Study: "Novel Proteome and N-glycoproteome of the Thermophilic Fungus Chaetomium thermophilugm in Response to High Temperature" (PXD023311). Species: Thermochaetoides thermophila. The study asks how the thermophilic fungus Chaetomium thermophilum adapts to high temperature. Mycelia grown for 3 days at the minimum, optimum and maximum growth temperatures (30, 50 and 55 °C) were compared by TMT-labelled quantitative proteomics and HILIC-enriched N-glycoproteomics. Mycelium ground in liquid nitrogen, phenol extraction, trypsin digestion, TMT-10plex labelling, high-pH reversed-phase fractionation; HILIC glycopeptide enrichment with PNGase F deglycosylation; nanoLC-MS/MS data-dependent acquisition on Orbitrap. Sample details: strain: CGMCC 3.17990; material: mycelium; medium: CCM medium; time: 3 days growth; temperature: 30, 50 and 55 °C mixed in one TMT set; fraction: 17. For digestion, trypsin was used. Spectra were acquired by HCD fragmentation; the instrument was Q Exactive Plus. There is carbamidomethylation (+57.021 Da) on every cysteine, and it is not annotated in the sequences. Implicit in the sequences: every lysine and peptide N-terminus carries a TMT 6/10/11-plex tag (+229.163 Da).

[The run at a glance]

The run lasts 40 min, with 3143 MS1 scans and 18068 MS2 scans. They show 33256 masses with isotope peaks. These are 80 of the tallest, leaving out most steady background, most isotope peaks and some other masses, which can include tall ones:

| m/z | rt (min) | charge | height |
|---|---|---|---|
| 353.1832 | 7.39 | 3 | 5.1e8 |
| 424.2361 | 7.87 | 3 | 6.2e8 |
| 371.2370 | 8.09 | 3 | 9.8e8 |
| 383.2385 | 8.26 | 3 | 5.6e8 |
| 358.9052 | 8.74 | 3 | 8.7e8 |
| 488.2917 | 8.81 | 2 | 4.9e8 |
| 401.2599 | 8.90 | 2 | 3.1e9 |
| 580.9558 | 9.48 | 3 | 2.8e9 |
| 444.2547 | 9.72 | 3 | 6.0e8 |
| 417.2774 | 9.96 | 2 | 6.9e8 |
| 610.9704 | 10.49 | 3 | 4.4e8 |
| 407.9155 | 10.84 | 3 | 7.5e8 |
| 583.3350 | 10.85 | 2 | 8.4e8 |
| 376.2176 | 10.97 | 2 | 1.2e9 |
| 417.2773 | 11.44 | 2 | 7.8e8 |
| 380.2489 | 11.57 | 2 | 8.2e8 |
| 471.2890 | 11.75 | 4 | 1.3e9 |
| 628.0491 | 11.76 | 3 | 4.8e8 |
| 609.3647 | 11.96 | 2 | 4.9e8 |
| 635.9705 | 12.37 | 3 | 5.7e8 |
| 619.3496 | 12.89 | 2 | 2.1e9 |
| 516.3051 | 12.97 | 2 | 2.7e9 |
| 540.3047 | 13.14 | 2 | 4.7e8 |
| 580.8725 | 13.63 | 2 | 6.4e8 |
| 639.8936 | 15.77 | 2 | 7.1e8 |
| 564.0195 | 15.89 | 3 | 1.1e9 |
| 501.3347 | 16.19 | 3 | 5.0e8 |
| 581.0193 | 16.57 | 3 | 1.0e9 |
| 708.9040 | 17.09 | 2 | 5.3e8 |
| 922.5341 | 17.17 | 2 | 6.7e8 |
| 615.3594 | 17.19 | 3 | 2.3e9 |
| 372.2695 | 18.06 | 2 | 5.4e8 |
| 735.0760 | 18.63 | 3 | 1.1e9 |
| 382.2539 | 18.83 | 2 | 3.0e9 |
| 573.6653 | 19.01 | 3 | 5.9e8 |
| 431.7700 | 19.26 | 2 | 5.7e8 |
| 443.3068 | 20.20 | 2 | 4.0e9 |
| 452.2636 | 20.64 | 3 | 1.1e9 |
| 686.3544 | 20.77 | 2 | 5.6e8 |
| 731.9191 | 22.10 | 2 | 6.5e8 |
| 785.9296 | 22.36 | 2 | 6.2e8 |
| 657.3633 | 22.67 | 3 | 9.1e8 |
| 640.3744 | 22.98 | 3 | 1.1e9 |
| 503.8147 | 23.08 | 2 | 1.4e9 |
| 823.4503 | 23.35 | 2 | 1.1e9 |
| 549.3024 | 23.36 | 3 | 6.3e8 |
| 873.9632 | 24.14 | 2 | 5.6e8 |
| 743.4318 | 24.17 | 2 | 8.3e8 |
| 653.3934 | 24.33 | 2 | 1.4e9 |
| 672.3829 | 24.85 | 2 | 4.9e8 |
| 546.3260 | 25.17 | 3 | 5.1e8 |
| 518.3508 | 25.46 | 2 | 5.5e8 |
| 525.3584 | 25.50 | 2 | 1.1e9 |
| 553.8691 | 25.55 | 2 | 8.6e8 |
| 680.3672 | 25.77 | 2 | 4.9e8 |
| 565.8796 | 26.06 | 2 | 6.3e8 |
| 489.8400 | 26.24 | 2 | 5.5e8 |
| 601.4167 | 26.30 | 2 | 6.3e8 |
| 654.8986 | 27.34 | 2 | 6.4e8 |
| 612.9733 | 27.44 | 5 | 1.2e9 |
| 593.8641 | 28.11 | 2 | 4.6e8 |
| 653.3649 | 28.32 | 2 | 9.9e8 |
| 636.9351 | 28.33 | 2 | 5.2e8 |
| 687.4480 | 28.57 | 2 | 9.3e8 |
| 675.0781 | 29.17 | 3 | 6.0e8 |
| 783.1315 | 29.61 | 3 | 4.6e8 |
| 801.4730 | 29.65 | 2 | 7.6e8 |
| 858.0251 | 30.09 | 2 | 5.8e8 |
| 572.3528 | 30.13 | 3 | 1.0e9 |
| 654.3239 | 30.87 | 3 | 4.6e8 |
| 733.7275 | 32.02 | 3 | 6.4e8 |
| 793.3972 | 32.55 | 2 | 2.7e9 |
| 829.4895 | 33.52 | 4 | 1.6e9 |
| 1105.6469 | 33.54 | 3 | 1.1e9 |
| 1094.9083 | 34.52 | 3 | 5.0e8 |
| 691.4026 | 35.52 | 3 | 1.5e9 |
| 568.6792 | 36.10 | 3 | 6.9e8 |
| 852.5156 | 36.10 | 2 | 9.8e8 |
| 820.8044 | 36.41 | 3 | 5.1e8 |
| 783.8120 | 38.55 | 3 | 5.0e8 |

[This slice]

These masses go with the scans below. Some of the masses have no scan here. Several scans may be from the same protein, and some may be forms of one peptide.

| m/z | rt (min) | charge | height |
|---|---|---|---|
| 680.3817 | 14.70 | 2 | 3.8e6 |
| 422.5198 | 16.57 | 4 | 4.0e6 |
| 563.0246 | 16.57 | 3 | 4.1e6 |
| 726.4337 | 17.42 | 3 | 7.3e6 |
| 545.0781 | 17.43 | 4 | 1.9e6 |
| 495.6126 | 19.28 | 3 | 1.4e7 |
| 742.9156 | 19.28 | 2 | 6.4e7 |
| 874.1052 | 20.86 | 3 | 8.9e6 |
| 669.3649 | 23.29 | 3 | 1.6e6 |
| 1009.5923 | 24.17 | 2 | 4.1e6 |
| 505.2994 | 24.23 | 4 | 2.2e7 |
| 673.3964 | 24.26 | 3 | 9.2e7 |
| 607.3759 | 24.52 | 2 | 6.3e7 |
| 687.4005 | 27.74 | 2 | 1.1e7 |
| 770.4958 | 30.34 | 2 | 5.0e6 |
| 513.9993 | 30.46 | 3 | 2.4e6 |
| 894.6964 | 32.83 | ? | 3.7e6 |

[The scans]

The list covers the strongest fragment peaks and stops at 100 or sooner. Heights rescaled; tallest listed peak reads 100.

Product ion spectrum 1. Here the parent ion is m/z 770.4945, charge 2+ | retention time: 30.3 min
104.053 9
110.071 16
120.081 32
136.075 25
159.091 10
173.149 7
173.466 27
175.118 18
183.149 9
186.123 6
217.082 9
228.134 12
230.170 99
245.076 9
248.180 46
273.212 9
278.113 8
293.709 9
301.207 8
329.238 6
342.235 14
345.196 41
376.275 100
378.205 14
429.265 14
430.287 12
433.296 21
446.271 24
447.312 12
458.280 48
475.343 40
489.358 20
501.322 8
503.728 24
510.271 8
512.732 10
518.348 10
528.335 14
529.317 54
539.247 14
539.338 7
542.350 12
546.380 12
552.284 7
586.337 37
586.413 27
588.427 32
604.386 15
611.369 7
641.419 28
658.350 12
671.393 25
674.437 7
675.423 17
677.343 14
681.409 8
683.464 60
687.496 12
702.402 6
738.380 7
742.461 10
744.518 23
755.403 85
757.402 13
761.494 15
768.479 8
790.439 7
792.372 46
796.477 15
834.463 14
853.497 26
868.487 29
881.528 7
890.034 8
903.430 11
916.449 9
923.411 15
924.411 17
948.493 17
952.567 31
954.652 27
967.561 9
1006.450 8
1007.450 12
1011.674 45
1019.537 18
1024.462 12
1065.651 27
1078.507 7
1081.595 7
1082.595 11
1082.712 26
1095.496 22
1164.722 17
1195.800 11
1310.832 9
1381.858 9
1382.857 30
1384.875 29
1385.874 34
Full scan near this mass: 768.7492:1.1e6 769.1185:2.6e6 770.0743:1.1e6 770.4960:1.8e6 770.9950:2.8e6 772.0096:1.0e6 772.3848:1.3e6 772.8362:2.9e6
Fragment assignments:
y1 +K: 376.28
y2 +V: 475.34
y3 +I: 588.43
y4 +V: 687.50
y5 +G: 744.52
y7 +PL: 954.65
y8 +G: 1011.67
y9 +A: 1082.71
y10 +L: 1195.80
b1 +D: 345.20
b2 +L: 458.28
b3 +A: 529.32
b4 +G: 586.34
b6 +PL: 796.48
b7 +G: 853.50
b8 +V: 952.57
b9 +I: 1065.65
b10 +V: 1164.72
a2: 430.29
a3: 501.32
a6: 768.48
prec-H2O²⁺: 761.49
cleaved tag: 230.17
Best hit: DLAGPLGVIVK
ID confidence: confident, 99%

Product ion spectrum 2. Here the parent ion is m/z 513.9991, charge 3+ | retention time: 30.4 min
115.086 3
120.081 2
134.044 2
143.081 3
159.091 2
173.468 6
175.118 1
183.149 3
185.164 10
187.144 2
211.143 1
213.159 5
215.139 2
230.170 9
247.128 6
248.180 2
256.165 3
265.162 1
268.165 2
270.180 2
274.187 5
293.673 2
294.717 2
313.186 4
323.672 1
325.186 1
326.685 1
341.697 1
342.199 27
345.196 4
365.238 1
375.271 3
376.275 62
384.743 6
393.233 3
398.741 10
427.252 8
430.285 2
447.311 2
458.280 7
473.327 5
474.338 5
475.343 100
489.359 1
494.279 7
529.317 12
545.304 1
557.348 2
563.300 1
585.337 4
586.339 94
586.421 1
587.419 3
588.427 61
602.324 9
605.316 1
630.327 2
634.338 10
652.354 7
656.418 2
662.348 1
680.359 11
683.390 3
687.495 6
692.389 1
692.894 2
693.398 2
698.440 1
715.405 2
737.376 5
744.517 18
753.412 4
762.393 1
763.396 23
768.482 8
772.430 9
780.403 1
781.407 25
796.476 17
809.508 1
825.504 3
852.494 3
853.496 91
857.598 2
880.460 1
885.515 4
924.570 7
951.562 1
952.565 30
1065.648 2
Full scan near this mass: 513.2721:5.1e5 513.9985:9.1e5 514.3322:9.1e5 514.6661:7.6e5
The same neutral mass as scan 1, at another charge and at about the same time. Recurring here: that scan's b7, b8, b9, y1, y2, y3, y4 and y5.
Fragment assignments:
y1 +K: 376.28
y2 +V: 475.34
y3 +I: 588.43
y3²⁺: 294.72
y4 +V: 687.50
y5 +G: 744.52
y6 +L: 857.60
b1 +D: 345.20
b2 +L: 458.28
b3 +A: 529.32
b4 +G: 586.34
b5 +P: 683.39
b6 +L: 796.48
b7 +G: 853.50
b8 +V: 952.57
b9 +I: 1065.65
a2: 430.29
a6: 768.48
a7: 825.50
a8: 924.57
internal-PL-CO: 183.15
internal-VI-CO: 185.16
internal-PL: 211.14
internal-VI: 213.16
internal-GPL: 268.17
internal-LGV: 270.18
internal-GPLG: 325.19
cleaved tag: 230.17
Best hit: DLAGPLGVIVK
ID confidence: confident, 99%

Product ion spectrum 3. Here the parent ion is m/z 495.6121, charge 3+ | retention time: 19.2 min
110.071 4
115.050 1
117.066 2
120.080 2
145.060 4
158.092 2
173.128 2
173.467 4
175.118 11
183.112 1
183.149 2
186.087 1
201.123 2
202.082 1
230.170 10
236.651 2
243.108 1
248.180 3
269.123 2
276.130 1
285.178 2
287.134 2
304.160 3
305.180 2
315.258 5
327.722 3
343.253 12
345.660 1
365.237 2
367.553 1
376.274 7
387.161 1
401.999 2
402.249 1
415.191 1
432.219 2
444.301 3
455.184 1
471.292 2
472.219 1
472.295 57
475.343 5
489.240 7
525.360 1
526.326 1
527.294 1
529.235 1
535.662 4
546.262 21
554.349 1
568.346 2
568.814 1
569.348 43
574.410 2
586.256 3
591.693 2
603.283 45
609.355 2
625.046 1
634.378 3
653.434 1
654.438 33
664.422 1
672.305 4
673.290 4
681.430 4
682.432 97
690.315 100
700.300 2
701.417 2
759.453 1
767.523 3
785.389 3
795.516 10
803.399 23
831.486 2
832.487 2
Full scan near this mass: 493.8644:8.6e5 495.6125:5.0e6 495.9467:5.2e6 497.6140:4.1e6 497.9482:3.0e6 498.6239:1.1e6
Fragment assignments:
y1 +R: 175.12
y2 +E: 304.16
y3 +Q: 432.22
y4 +G: 489.24
y5 +G: 546.26
y6 +G: 603.28
y7 +S: 690.32
y7²⁺: 345.66
y8 +I: 803.40
b1 +I: 343.25
b2 +E: 472.30
b3 +P: 569.35
b4 +I: 682.43
b5 +I: 795.52
y1-NH3: 158.09
y2-NH3: 287.13
y3-NH3: 415.19
y5-NH3: 529.24
y6-NH3: 586.26
y7-H2O: 672.31
y7-NH3: 673.29
y8-H2O: 785.39
b4-H2O: 664.42
a1: 315.26
a2: 444.30
a4: 654.44
a5: 767.52
internal-GG: 115.05
internal-SG-CO: 117.07
internal-SG: 145.06
internal-IS-CO: 173.13
internal-IS-H2O: 183.11
internal-GQ: 186.09
internal-IS: 201.12
internal-SGG: 202.08
internal-GGQ: 243.11
cleaved tag: 230.17
Best hit: IEPIISGGGQER
ID confidence: confident, 99%

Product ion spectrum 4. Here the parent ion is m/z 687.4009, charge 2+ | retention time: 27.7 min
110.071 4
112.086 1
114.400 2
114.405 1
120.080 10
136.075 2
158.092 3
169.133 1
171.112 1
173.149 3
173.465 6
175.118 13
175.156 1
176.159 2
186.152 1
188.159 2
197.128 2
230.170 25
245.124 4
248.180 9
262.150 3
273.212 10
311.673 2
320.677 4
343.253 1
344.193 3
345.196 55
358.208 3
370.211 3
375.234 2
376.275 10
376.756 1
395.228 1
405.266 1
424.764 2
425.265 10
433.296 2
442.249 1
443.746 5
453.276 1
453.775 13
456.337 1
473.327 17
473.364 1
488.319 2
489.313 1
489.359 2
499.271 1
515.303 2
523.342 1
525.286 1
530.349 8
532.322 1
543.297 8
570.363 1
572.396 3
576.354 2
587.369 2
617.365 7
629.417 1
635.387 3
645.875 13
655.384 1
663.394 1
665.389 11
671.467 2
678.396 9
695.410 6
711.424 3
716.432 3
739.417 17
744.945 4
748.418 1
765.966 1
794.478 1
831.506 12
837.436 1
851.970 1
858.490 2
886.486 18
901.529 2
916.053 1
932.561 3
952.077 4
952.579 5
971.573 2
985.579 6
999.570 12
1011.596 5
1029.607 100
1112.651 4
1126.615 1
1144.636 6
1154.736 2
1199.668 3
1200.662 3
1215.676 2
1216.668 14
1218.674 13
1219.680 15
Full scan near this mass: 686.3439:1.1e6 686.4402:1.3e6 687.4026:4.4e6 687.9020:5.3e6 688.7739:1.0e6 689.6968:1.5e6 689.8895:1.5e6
Fragment assignments:
y1 +R: 175.12
y2 +S: 262.15
y3 +L: 375.23
y4 +L: 488.32
y5 +F: 635.39
y7 +PV: 831.51
y8 +T: 932.56
y9 +P: 1029.61
y9²⁺: 515.30
b1 +D: 345.20
b2 +P: 442.25
b3 +T: 543.30
b5 +PV: 739.42
b6 +F: 886.49
b7 +L: 999.57
b8 +L: 1112.65
y1-NH3: 158.09
y2-NH3: 245.12
y3-NH3: 358.21
y9-H2O: 1011.60
b3-H2O: 525.29
a5: 711.42
a6: 858.49
a7: 971.57
prec-H2O²⁺: 678.40
internal-PV-CO: 169.13
internal-PV: 197.13
internal-PVF: 344.19
internal-PTPV: 395.23
internal-PVFLL: 570.36
internal-PTPVFL: 655.38
R-NH3 immonium: 112.09
F immonium: 120.08
cleaved tag: 230.17
Best hit: DPTPVFLLSR
ID confidence: confident, 99%

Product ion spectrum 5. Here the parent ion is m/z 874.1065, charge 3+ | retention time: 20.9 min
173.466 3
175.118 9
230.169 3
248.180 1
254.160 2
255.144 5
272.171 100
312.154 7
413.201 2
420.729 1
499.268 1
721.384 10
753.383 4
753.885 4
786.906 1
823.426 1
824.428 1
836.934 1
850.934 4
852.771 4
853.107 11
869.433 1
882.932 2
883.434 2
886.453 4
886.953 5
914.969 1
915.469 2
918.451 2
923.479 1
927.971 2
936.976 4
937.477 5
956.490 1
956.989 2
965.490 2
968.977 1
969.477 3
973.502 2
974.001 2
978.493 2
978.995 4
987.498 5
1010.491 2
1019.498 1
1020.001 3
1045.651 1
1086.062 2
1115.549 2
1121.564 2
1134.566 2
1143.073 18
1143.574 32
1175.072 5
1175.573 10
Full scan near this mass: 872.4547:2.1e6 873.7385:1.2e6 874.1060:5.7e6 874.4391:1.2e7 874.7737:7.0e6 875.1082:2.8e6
Fragment assignments:
y1 +R: 175.12
y2 +P: 272.17
y10: 1115.55
y16²⁺: 936.98
b11²⁺: 753.38
b13²⁺ +MQ: 882.93
b14²⁺ +A: 918.45
b15²⁺ +T: 968.98
b16²⁺ +T: 1019.50
b19²⁺ +PVD: 1175.07
y2-H2O: 254.16
y2-NH3: 255.14
y16-H2O²⁺: 927.97
b3-CH4SO: 499.27
b16-H2O²⁺: 1010.49
prec-CH4SO³⁺: 852.77
internal-PVD: 312.15
internal-TPVD: 413.20
cleaved tag: 230.17
b11²⁺ iso1: 753.89
prec-CH4SO³⁺ iso1: 853.11
b13²⁺ iso1: 883.43
y16²⁺ iso1: 937.48
b16²⁺ iso1: 1020.00
b19²⁺ iso1: 1175.57
Best hit: M[Oxidation]GEGQRPIYLDMQATTPVDPR
ID confidence: probable, 90%

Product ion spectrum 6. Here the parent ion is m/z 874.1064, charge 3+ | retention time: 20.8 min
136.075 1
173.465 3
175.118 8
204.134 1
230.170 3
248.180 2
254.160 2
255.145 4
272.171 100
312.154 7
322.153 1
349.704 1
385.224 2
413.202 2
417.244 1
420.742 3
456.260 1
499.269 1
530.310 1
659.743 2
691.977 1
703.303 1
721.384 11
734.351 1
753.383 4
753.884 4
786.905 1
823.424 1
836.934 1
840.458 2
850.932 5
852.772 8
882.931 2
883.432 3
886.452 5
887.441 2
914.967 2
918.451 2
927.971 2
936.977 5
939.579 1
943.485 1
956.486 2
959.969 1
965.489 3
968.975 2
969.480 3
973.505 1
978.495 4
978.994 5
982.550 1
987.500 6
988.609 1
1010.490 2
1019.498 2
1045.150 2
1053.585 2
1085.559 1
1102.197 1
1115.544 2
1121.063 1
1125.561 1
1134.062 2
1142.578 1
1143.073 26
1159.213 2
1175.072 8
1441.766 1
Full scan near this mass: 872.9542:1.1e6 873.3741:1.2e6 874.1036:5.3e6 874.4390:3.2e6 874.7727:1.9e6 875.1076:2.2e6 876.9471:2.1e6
The same precursor as scan 5 and at about the same time. The peaks in common include scan 5's b14²⁺, b15²⁺, b16²⁺, b19²⁺, y1, y2, y10 and y16²⁺.
Fragment assignments:
y1 +R: 175.12
y2 +P: 272.17
y10: 1115.54
y16²⁺: 936.98
b11²⁺: 753.38
b13²⁺ +MQ: 882.93
b14²⁺ +A: 918.45
b15²⁺ +T: 968.98
b16²⁺ +T: 1019.50
b19²⁺ +PVD: 1175.07
y2-H2O: 254.16
y2-NH3: 255.15
y16-H2O²⁺: 927.97
b3-CH4SO: 499.27
b11-CH4SO: 1441.77
b15-H2O²⁺: 959.97
b16-H2O²⁺: 1010.49
prec-CH4SO³⁺: 852.77
internal-PVD: 312.15
internal-TPVD: 413.20
internal-RPIY: 530.31
Y immonium: 136.08
cleaved tag: 230.17
b11²⁺ iso1: 753.88
b13²⁺ iso1: 883.43
b15²⁺ iso1: 969.48
Best hit: M[Oxidation]GEGQRPIYLDMQATTPVDPR
ID confidence: probable, 90%

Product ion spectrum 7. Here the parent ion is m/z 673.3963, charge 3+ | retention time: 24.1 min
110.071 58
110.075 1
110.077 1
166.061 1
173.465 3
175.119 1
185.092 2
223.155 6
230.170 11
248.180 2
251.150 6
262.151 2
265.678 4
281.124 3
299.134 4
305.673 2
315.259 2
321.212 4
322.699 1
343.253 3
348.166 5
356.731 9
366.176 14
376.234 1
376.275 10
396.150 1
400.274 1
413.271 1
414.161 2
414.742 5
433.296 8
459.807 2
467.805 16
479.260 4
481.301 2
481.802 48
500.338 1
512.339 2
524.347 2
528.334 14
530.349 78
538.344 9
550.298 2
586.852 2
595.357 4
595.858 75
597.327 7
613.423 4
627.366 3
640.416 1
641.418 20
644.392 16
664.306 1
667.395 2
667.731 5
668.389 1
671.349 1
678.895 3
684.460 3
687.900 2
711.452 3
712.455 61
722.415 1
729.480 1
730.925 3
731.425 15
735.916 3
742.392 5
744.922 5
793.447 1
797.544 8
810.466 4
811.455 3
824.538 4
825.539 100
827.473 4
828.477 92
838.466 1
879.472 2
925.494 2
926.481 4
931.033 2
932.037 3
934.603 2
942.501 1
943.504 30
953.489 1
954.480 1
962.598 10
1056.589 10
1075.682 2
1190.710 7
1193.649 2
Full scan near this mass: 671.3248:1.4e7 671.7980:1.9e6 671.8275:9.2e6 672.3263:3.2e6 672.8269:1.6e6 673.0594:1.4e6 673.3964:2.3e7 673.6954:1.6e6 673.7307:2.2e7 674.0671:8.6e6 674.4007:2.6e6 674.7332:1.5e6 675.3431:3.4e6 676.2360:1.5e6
Fragment assignments:
y1 +K: 376.28
y2 +G: 433.30
y3 +P: 530.35
y3²⁺: 265.68
y4 +N: 644.39
y4²⁺: 322.70
y5 +S: 731.43
y6 +P: 828.48
y6²⁺: 414.74
y7 +D: 943.50
y8 +I: 1056.59
y9 +H: 1193.65
y9²⁺: 597.33
y14²⁺: 838.47
b1 +L: 343.25
b2 +G: 400.27
b3 +Q: 528.33
b4 +I: 641.42
b5 +A: 712.46
b6 +L: 825.54
b7 +H: 962.60
b7²⁺: 481.80
b8 +I: 1075.68
b8²⁺: 538.34
b9 +D: 1190.71
b9²⁺: 595.86
b11²⁺ +PS: 687.90
b12²⁺ +N: 744.92
b13²⁺ +P: 793.45
y3-H2O: 512.34
y4-NH3: 627.37
y6-H2O: 810.47
y6-NH3: 811.46
y7-H2O: 925.49
y7-NH3: 926.48
b9-H2O²⁺: 586.85
b11-H2O²⁺: 678.90
b12-H2O²⁺: 735.92
a1: 315.26
a3: 500.34
a4: 613.42
a5: 684.46
a6: 797.54
a7: 934.60
prec-H2O³⁺: 667.40
internal-PS: 185.09
internal-LH-CO: 223.16
internal-LH: 251.15
internal-PSN-H2O: 281.12
internal-PSN: 299.13
internal-HID: 366.18
internal-DPSN: 414.16
internal-LHID: 479.26
H immonium: 110.07
cleaved tag: 230.17
prec-H2O³⁺ iso1: 667.73
Best hit: LGQIALHIDPSNPGK
ID confidence: confident, 99%

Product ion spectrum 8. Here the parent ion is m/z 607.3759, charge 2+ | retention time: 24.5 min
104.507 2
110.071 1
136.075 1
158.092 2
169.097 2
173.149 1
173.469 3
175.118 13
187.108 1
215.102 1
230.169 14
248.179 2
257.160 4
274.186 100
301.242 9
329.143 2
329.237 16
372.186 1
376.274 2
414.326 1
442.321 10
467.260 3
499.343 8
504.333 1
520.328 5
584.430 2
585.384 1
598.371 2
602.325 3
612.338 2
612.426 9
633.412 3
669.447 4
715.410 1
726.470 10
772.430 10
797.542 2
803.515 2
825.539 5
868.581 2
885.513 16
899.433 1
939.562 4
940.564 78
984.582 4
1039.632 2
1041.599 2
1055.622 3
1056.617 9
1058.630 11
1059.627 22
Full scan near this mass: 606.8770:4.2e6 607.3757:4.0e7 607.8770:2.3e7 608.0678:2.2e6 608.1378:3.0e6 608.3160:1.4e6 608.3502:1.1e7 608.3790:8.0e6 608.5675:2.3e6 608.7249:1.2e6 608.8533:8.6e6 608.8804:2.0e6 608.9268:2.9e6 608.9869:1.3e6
Fragment assignments:
y1 +R: 175.12
y2 +V: 274.19
y6: 602.33
y7 +L: 715.41
y8 +G: 772.43
y9 +L: 885.51
b1 +V: 329.24
b2 +L: 442.32
b3 +G: 499.34
b4 +L: 612.43
b5 +G: 669.45
b6 +G: 726.47
b7 +V: 825.54
b8 +D: 940.56
b9 +V: 1039.63
y1-NH3: 158.09
y2-NH3: 257.16
y3-NH3: 372.19
a1: 301.24
a2: 414.33
a4: 584.43
a7: 797.54
prec-H2O²⁺: 598.37
internal-VD-CO: 187.11
internal-VD: 215.10
internal-GGVD: 329.14
cleaved tag: 230.17
Best hit: VLGLGGVDVR
ID confidence: confident, 99%

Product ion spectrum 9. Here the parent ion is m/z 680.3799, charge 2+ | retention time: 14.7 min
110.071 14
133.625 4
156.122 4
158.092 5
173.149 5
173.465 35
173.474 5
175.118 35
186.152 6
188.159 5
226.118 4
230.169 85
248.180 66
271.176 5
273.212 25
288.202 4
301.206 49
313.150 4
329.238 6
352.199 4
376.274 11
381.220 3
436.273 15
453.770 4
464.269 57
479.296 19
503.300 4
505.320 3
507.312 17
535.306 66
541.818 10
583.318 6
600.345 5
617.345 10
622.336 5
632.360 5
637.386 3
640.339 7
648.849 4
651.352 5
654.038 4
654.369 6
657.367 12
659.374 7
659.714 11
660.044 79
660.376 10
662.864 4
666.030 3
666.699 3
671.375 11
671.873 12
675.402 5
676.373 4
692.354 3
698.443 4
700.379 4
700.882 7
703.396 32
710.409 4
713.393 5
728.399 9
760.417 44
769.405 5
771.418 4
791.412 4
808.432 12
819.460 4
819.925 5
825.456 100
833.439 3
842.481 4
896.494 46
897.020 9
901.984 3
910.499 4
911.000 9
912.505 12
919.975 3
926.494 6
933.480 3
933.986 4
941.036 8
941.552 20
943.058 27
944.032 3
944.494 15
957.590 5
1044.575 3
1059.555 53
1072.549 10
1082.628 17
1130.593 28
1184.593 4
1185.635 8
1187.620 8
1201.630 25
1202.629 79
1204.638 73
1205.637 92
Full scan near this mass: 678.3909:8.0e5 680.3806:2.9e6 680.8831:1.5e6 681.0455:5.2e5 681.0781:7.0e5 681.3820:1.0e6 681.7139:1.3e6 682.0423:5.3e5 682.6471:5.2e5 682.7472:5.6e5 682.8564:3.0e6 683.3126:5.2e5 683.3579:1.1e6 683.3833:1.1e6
Fragment assignments:
y1 +R: 175.12
y2 +L: 288.20
y5 +PSQ: 600.35
y6 +G: 657.37
y7 +A: 728.40
y8 +P: 825.46
y9 +A: 896.49
y10 +Y: 1059.56
b1 +A: 301.21
b2 +Y: 464.27
b3 +A: 535.31
b4 +P: 632.36
b5 +A: 703.40
b6 +G: 760.42
b8 +PS: 944.49
b9 +Q: 1072.55
b10 +L: 1185.64
y1-NH3: 158.09
y2-NH3: 271.18
y5-NH3: 583.32
y6-NH3: 640.34
y8-NH3: 808.43
b8-H2O: 926.49
a1: 273.21
a2: 436.27
a3: 507.31
a5: 675.40
prec-H2O²⁺: 671.38
prec-NH3²⁺: 671.87
internal-PAG: 226.12
internal-PSQ: 313.15
cleaved tag: 230.17
Best hit: AYAPAGPSQLR
ID confidence: confident, 99%

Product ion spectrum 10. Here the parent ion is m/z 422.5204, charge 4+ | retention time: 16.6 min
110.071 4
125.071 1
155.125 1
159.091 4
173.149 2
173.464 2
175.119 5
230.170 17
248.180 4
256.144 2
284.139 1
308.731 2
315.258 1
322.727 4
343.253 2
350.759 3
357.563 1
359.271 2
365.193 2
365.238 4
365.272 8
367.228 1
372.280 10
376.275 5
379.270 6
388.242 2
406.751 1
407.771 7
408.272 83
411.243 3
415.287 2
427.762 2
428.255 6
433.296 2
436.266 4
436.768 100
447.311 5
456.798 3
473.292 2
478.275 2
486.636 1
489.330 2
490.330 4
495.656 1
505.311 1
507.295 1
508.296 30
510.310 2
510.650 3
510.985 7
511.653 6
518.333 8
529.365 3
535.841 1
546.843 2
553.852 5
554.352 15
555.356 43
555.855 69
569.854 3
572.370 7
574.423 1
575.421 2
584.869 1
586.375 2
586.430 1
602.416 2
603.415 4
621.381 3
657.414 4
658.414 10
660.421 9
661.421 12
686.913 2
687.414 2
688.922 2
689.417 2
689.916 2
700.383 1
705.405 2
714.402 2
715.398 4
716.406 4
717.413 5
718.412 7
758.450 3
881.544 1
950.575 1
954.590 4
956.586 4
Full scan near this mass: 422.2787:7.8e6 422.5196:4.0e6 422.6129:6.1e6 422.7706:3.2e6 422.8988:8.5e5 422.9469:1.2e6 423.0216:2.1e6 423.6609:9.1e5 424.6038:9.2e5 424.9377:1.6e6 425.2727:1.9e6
Fragment assignments:
y1 +R: 175.12
y4²⁺ +WGK: 388.24
y5²⁺ +P: 436.77
b1 +I: 343.25
b2²⁺ +K: 350.76
b3²⁺ +D: 408.27
b4²⁺ +P: 456.80
y3-NH3: 572.37
y4-NH3: 758.45
y5-NH3²⁺: 428.26
a1: 315.26
W immonium: 159.09
cleaved tag: 230.17
Best hit: IKDPWGKR
ID confidence: probable, 90%

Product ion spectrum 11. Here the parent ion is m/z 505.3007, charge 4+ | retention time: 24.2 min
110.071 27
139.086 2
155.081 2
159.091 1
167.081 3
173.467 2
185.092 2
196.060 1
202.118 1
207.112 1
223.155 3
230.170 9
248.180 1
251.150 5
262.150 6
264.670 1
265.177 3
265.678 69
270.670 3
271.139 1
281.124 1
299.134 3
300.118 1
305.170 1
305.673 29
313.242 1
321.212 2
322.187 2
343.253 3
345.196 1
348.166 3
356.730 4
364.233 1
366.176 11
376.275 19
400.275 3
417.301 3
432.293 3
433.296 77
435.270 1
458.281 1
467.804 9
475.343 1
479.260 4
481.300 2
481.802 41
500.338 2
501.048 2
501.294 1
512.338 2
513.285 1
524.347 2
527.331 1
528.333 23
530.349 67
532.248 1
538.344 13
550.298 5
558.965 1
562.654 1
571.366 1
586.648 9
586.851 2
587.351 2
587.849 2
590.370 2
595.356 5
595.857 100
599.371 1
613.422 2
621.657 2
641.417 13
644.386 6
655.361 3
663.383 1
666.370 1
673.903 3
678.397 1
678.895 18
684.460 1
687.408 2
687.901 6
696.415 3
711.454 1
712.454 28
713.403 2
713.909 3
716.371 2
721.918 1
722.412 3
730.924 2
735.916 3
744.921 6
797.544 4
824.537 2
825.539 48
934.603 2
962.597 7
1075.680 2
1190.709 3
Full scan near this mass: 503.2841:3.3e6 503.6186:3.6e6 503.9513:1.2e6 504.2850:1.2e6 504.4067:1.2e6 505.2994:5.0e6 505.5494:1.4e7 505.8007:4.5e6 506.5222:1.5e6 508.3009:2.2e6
The same neutral mass as scan 7, in a different charge state and at about the same time. The peaks in common include scan 7's b9²⁺, b11²⁺, b12²⁺, y1, y2, y3, y3²⁺ and y4.
Fragment assignments:
y1 +K: 376.28
y2 +G: 433.30
y3 +P: 530.35
y3²⁺: 265.68
y4 +N: 644.39
b1 +L: 343.25
b2 +G: 400.28
b3 +Q: 528.33
b4 +I: 641.42
b5 +A: 712.45
b6 +L: 825.54
b7 +H: 962.60
b7²⁺: 481.80
b8 +I: 1075.68
b8²⁺: 538.34
b9 +D: 1190.71
b9²⁺: 595.86
b11²⁺ +PS: 687.90
b12²⁺ +N: 744.92
y3-H2O: 512.34
b9-H2O²⁺: 586.85
b11-H2O²⁺: 678.90
b12-H2O²⁺: 735.92
a3: 500.34
a4: 613.42
a5: 684.46
a6: 797.54
a7: 934.60
prec-NH3⁴⁺: 501.05
internal-PG: 155.08
internal-PS-H2O: 167.08
internal-PS: 185.09
internal-LH-CO: 223.16
internal-LH: 251.15
internal-PSN-H2O: 281.12
internal-PSN: 299.13
internal-DPS: 300.12
internal-ALH: 322.19
internal-LHI: 364.23
internal-HID: 366.18
internal-IALH: 435.27
internal-LHID: 479.26
H immonium: 110.07
cleaved tag: 230.17
b9-H2O²⁺ iso1: 587.35
b9-H2O²⁺ iso2: 587.85
Best hit: LGQIALHIDPSNPGK
ID confidence: confident, 99%

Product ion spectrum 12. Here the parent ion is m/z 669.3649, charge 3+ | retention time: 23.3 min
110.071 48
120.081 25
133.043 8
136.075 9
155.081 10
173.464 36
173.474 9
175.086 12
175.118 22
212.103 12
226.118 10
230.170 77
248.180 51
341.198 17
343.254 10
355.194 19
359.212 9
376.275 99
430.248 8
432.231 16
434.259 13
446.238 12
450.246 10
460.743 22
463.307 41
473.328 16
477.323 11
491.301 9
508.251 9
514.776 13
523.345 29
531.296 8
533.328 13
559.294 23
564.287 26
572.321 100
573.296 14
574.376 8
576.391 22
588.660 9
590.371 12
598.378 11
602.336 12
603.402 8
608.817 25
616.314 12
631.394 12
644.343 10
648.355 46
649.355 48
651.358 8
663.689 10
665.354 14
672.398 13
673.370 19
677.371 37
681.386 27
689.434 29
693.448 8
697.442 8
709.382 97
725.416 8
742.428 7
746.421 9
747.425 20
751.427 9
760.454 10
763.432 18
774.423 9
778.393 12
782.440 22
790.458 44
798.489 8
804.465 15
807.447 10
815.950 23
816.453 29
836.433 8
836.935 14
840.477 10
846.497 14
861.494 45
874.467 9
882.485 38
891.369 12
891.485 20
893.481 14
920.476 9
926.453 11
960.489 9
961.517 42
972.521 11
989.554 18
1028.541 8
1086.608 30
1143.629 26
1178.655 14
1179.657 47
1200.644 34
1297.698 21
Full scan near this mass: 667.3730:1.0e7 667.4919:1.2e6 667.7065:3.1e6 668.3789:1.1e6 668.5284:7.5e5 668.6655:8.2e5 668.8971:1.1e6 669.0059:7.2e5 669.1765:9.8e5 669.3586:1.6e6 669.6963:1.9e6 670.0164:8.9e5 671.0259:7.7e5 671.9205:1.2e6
Fragment assignments:
y1 +R: 175.12
y4 +FAG: 450.25
y5 +N: 564.29
y6 +I: 677.37
y7 +L: 790.46
y8 +A: 861.49
y9 +Q: 989.55
y10 +P: 1086.61
y11 +G: 1143.63
y12 +G: 1200.64
y13 +P: 1297.70
y13²⁺: 649.36
b1 +L: 343.25
b3 +ND: 572.32
b4 +H: 709.38
b4²⁺: 355.19
b6²⁺ +PG: 432.23
b7 +G: 920.48
b7²⁺: 460.74
b9²⁺ +PQ: 573.30
b10²⁺ +A: 608.82
b11²⁺ +L: 665.35
y9-NH3: 972.52
a4: 681.39
prec-NH3³⁺: 663.69
internal-PGG: 212.10
internal-INFA: 446.24
internal-PGGPQA: 508.25
H immonium: 110.07
F immonium: 120.08
cleaved tag: 230.17
Best hit: LNDHPGGPQALINFAGR
ID confidence: confident, 99%

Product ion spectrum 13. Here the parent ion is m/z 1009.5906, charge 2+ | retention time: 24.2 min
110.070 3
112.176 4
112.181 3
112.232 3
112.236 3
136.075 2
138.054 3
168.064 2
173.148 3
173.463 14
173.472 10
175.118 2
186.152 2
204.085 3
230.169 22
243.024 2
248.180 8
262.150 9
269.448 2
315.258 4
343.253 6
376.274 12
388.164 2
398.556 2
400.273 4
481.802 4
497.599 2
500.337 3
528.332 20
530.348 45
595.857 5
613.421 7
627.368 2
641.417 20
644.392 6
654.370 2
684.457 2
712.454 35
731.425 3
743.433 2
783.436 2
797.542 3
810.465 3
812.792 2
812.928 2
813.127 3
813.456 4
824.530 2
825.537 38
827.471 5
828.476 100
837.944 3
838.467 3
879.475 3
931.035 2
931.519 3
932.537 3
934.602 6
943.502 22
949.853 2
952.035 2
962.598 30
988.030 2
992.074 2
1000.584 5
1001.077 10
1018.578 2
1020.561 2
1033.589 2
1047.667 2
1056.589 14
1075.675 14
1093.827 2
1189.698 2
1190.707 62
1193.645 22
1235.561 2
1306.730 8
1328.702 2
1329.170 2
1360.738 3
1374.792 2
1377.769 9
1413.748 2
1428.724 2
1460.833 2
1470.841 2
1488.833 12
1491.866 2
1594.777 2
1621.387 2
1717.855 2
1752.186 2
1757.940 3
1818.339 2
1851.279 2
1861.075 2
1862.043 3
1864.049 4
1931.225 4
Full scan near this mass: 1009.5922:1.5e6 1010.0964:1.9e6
The same neutral mass as scan 7, at another charge and at about the same time. Recurring here: scan 7's y3, y4, y5, y6, y7, y8, y9 and y14²⁺.
Fragment assignments:
y1 +K: 376.27
y3 +PG: 530.35
y4 +N: 644.39
y5 +S: 731.43
y6 +P: 828.48
y7 +D: 943.50
y8 +I: 1056.59
y9 +H: 1193.65
y10 +L: 1306.73
y11 +A: 1377.77
y14²⁺ +GQI: 838.47
b1 +L: 343.25
b2 +G: 400.27
b3 +Q: 528.33
b4 +I: 641.42
b5 +A: 712.45
b6 +L: 825.54
b7 +H: 962.60
b7²⁺: 481.80
b8 +I: 1075.68
b9 +D: 1190.71
b9²⁺: 595.86
b11 +PS: 1374.79
b12 +N: 1488.83
y4-NH3: 627.37
y6-H2O: 810.47
y11-NH3: 1360.74
a1: 315.26
a3: 500.34
a4: 613.42
a5: 684.46
a6: 797.54
a7: 934.60
a12: 1460.83
prec-H2O²⁺: 1000.58
prec-NH3²⁺: 1001.08
H immonium: 110.07
cleaved tag: 230.17
Best hit: LGQIALHIDPSNPGK
ID confidence: confident, 99%

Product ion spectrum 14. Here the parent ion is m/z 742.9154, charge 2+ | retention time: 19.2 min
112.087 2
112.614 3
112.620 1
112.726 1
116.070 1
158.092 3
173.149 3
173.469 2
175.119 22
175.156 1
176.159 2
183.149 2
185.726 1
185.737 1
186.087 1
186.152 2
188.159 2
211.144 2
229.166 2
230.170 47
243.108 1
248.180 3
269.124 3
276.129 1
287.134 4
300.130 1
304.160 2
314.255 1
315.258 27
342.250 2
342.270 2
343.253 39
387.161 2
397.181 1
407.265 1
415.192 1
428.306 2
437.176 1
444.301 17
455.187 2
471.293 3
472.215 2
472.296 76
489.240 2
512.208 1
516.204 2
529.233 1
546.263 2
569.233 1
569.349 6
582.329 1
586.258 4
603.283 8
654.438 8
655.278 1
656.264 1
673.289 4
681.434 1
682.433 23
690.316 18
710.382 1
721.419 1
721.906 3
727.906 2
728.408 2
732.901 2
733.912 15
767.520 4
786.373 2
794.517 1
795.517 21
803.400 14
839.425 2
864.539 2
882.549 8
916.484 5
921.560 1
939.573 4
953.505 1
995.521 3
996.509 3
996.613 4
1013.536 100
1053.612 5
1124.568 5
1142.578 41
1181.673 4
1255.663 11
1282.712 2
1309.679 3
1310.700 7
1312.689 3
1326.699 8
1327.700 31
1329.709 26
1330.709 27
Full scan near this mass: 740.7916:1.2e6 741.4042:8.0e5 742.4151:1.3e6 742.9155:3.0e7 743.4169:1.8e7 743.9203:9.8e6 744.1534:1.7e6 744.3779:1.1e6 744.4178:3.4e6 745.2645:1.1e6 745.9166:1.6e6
Same neutral mass as scan 3, in a different charge state and at about the same time. The peaks in common include that scan's b5, y1, y2, y4, y5, y6, y7 and y8.
Fragment assignments:
y1 +R: 175.12
y2 +E: 304.16
y4 +GQ: 489.24
y5 +G: 546.26
y6 +G: 603.28
y7 +S: 690.32
y8 +I: 803.40
y9 +I: 916.48
y10 +P: 1013.54
y11 +E: 1142.58
b1 +I: 343.25
b2 +E: 472.30
b3 +P: 569.35
b4 +I: 682.43
b5 +I: 795.52
b6 +S: 882.55
b7 +G: 939.57
b9 +GG: 1053.61
b10 +Q: 1181.67
y1-NH3: 158.09
y2-NH3: 287.13
y3-NH3: 415.19
y4-NH3: 472.22
y5-NH3: 529.23
y6-NH3: 586.26
y7-NH3: 673.29
y8-NH3: 786.37
y10-H2O: 995.52
y10-NH3: 996.51
y11-H2O: 1124.57
b6-H2O: 864.54
b7-H2O: 921.56
a1: 315.26
a2: 444.30
a4: 654.44
a5: 767.52
prec-H2O²⁺: 733.91
internal-PI-CO: 183.15
internal-GQ: 186.09
internal-PI: 211.14
internal-GGQ: 243.11
internal-GGGQ: 300.13
R-NH3 immonium: 112.09
cleaved tag: 230.17
Best hit: IEPIISGGGQER
ID confidence: confident, 99%

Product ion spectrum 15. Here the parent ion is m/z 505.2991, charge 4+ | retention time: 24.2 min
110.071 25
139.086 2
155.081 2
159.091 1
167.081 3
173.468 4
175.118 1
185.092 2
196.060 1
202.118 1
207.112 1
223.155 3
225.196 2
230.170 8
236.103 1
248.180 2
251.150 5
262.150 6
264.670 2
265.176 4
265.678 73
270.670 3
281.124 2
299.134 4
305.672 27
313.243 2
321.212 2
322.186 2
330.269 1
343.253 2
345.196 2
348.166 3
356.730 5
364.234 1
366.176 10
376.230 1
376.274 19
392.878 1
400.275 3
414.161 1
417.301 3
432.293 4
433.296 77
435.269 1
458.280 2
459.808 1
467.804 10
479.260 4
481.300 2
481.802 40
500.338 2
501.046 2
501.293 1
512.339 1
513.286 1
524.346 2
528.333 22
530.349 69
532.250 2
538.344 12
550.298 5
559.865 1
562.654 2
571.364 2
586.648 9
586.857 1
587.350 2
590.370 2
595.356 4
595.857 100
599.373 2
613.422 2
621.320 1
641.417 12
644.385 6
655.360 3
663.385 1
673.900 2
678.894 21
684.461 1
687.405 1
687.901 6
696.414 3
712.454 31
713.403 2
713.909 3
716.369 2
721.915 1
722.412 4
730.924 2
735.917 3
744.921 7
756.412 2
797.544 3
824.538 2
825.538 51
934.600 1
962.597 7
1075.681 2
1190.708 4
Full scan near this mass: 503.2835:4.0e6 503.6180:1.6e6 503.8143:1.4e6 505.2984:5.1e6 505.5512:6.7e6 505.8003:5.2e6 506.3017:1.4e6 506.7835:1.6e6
Same neutral mass as scan 7, in a different charge state and at about the same time. The peaks in common include that scan's b9²⁺, b11²⁺, b12²⁺, y1, y2, y3, y3²⁺ and y4.
Fragment assignments:
y1 +K: 376.27
y2 +G: 433.30
y3 +P: 530.35
y3²⁺: 265.68
y4 +N: 644.39
b1 +L: 343.25
b2 +G: 400.28
b3 +Q: 528.33
b4 +I: 641.42
b5 +A: 712.45
b6 +L: 825.54
b7 +H: 962.60
b7²⁺: 481.80
b8 +I: 1075.68
b8²⁺: 538.34
b9 +D: 1190.71
b9²⁺: 595.86
b11²⁺ +PS: 687.90
b12²⁺ +N: 744.92
y3-H2O: 512.34
b9-H2O²⁺: 586.86
b9-NH3²⁺: 587.35
b11-H2O²⁺: 678.89
b12-H2O²⁺: 735.92
a3: 500.34
a4: 613.42
a5: 684.46
a6: 797.54
a7: 934.60
prec-NH3⁴⁺: 501.05
internal-PG: 155.08
internal-PS-H2O: 167.08
internal-PS: 185.09
internal-LH-CO: 223.16
internal-LH: 251.15
internal-PSN-H2O: 281.12
internal-PSN: 299.13
internal-ALH: 322.19
internal-LHI: 364.23
internal-HID: 366.18
internal-DPSN: 414.16
internal-IALH: 435.27
internal-LHID: 479.26
H immonium: 110.07
cleaved tag: 230.17
prec-NH3⁴⁺ iso1: 501.29
Best hit: LGQIALHIDPSNPGK
ID confidence: confident, 99%

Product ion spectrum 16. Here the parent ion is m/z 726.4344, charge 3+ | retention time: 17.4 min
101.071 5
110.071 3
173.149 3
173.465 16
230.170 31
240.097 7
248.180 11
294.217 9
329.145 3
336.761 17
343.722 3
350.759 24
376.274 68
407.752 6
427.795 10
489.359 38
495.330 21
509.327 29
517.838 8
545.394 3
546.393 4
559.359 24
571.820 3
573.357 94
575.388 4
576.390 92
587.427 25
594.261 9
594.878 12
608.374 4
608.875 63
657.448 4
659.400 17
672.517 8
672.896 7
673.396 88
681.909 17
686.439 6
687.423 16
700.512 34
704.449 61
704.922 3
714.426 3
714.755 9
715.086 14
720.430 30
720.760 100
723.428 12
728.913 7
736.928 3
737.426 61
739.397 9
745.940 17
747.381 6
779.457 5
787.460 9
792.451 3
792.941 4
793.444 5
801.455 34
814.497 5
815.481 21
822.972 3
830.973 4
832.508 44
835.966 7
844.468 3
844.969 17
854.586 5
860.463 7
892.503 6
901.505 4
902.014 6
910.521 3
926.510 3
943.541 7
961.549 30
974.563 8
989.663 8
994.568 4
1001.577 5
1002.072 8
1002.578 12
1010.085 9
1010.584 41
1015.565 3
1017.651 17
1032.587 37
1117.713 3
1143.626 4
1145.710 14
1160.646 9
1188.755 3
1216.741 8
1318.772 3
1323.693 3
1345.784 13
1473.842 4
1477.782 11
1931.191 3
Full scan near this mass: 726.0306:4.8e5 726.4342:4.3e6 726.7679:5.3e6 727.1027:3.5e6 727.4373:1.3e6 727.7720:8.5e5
Fragment assignments:
y1 +K: 376.27
y2 +L: 489.36
y3 +S: 576.39
y4 +Q: 704.45
y5 +Q: 832.51
y6 +E: 961.55
y7 +A: 1032.59
y8 +Q: 1160.65
y11 +PGY: 1477.78
y11²⁺: 739.40
b1 +K: 587.43
b1²⁺: 294.22
b2 +L: 700.51
b2²⁺: 350.76
b4 +PG: 854.59
b4²⁺: 427.80
b5 +Y: 1017.65
b5²⁺: 509.33
b6 +Q: 1145.71
b6²⁺: 573.36
b7 +A: 1216.74
b7²⁺: 608.88
b8 +E: 1345.78
b8²⁺: 673.40
b9 +Q: 1473.84
b9²⁺: 737.43
b10²⁺ +Q: 801.46
b11²⁺ +S: 844.97
b12²⁺ +L: 901.51
y3-NH3: 559.36
y4-H2O: 686.44
y4-NH3: 687.42
y4-H2O²⁺: 343.72
y5-H2O: 814.50
y5-NH3: 815.48
y5-H2O²⁺: 407.75
y6-H2O: 943.54
y7-NH3: 1015.57
y8-NH3: 1143.63
y8-H2O²⁺: 571.82
b9-NH3²⁺: 728.91
b10-H2O²⁺: 792.45
b10-NH3²⁺: 792.94
b11-H2O²⁺: 835.97
b12-H2O²⁺: 892.50
a2: 672.52
a6: 1117.71
a7: 1188.76
prec-H2O³⁺: 720.43
prec-NH3³⁺: 720.76
internal-QAE: 329.15
Q immonium: 101.07
cleaved tag: 230.17
b10-NH3²⁺ iso1: 793.44
b12²⁺ iso1: 902.01
Best hit: KLPGYQAEQQSLK
ID confidence: confident, 99%

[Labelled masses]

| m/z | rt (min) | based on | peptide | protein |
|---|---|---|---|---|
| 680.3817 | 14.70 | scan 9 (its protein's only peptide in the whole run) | AYAPAGPSQLR | Uncharacterized protein (G0S8E2) (rests on one peptide) |
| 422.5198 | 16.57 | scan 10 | IKDPWGKR | fumarate reductase (NADH) (G0SBV6) |
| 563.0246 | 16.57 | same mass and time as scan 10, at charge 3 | IKDPWGKR | fumarate reductase (NADH) (G0SBV6) |
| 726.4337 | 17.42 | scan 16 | KLPGYQAEQQSLK | Small conjugating protein ligase-like protein (G0SCM5) |
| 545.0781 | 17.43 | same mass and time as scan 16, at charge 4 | KLPGYQAEQQSLK | Small conjugating protein ligase-like protein (G0SCM5) |
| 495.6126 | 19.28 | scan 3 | IEPIISGGGQER | cysteine desulfurase (G0SDB9) |
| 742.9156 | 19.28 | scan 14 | IEPIISGGGQER | cysteine desulfurase (G0SDB9) |
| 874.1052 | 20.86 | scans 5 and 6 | M[Oxidation]GEGQRPIYLDMQATTPVDPR | cysteine desulfurase (G0SDB9) |
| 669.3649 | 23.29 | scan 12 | LNDHPGGPQALINFAGR | fumarate reductase (NADH) (G0SBV6) |
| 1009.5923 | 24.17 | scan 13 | LGQIALHIDPSNPGK | fumarate reductase (NADH) (G0SBV6) |
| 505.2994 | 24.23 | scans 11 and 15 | LGQIALHIDPSNPGK | fumarate reductase (NADH) (G0SBV6) |
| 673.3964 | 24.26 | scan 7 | LGQIALHIDPSNPGK | fumarate reductase (NADH) (G0SBV6) |
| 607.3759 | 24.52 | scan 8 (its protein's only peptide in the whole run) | VLGLGGVDVR | 2,4-dienoyl-CoA reductase [(3E)-enoyl-CoA-producing] (G0S3T0) (rests on one peptide) |
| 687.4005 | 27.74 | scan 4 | DPTPVFLLSR | Small conjugating protein ligase-like protein (G0SCM5) |
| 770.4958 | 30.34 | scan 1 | DLAGPLGVIVK | Small conjugating protein ligase-like protein (G0SCM5) |
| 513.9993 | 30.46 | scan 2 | DLAGPLGVIVK | Small conjugating protein ligase-like protein (G0SCM5) |
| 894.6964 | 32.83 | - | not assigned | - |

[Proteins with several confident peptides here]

- Scans 1, 2, 4 and 16: 3 peptides of Small conjugating protein ligase-like protein (CTHT_0057760, G0SCM5, Chaetomium thermophilum). These scans cover residues 177-187, 304-313 and 492-504 of its 806 residues.
- Scans 3, 5, 6 and 14: 2 peptides of cysteine desulfurase (CTHT_0051230, G0SDB9, Chaetomium thermophilum). These scans cover residues 117-137 and 345-356 of its 523 residues.
- Scans 7, 10, 11, 12, 13 and 15: 3 peptides of fumarate reductase (NADH) (CTHT_0054940, G0SBV6, Chaetomium thermophilum). These scans cover residues 370-377, 479-493 and 572-588 of its 624 residues.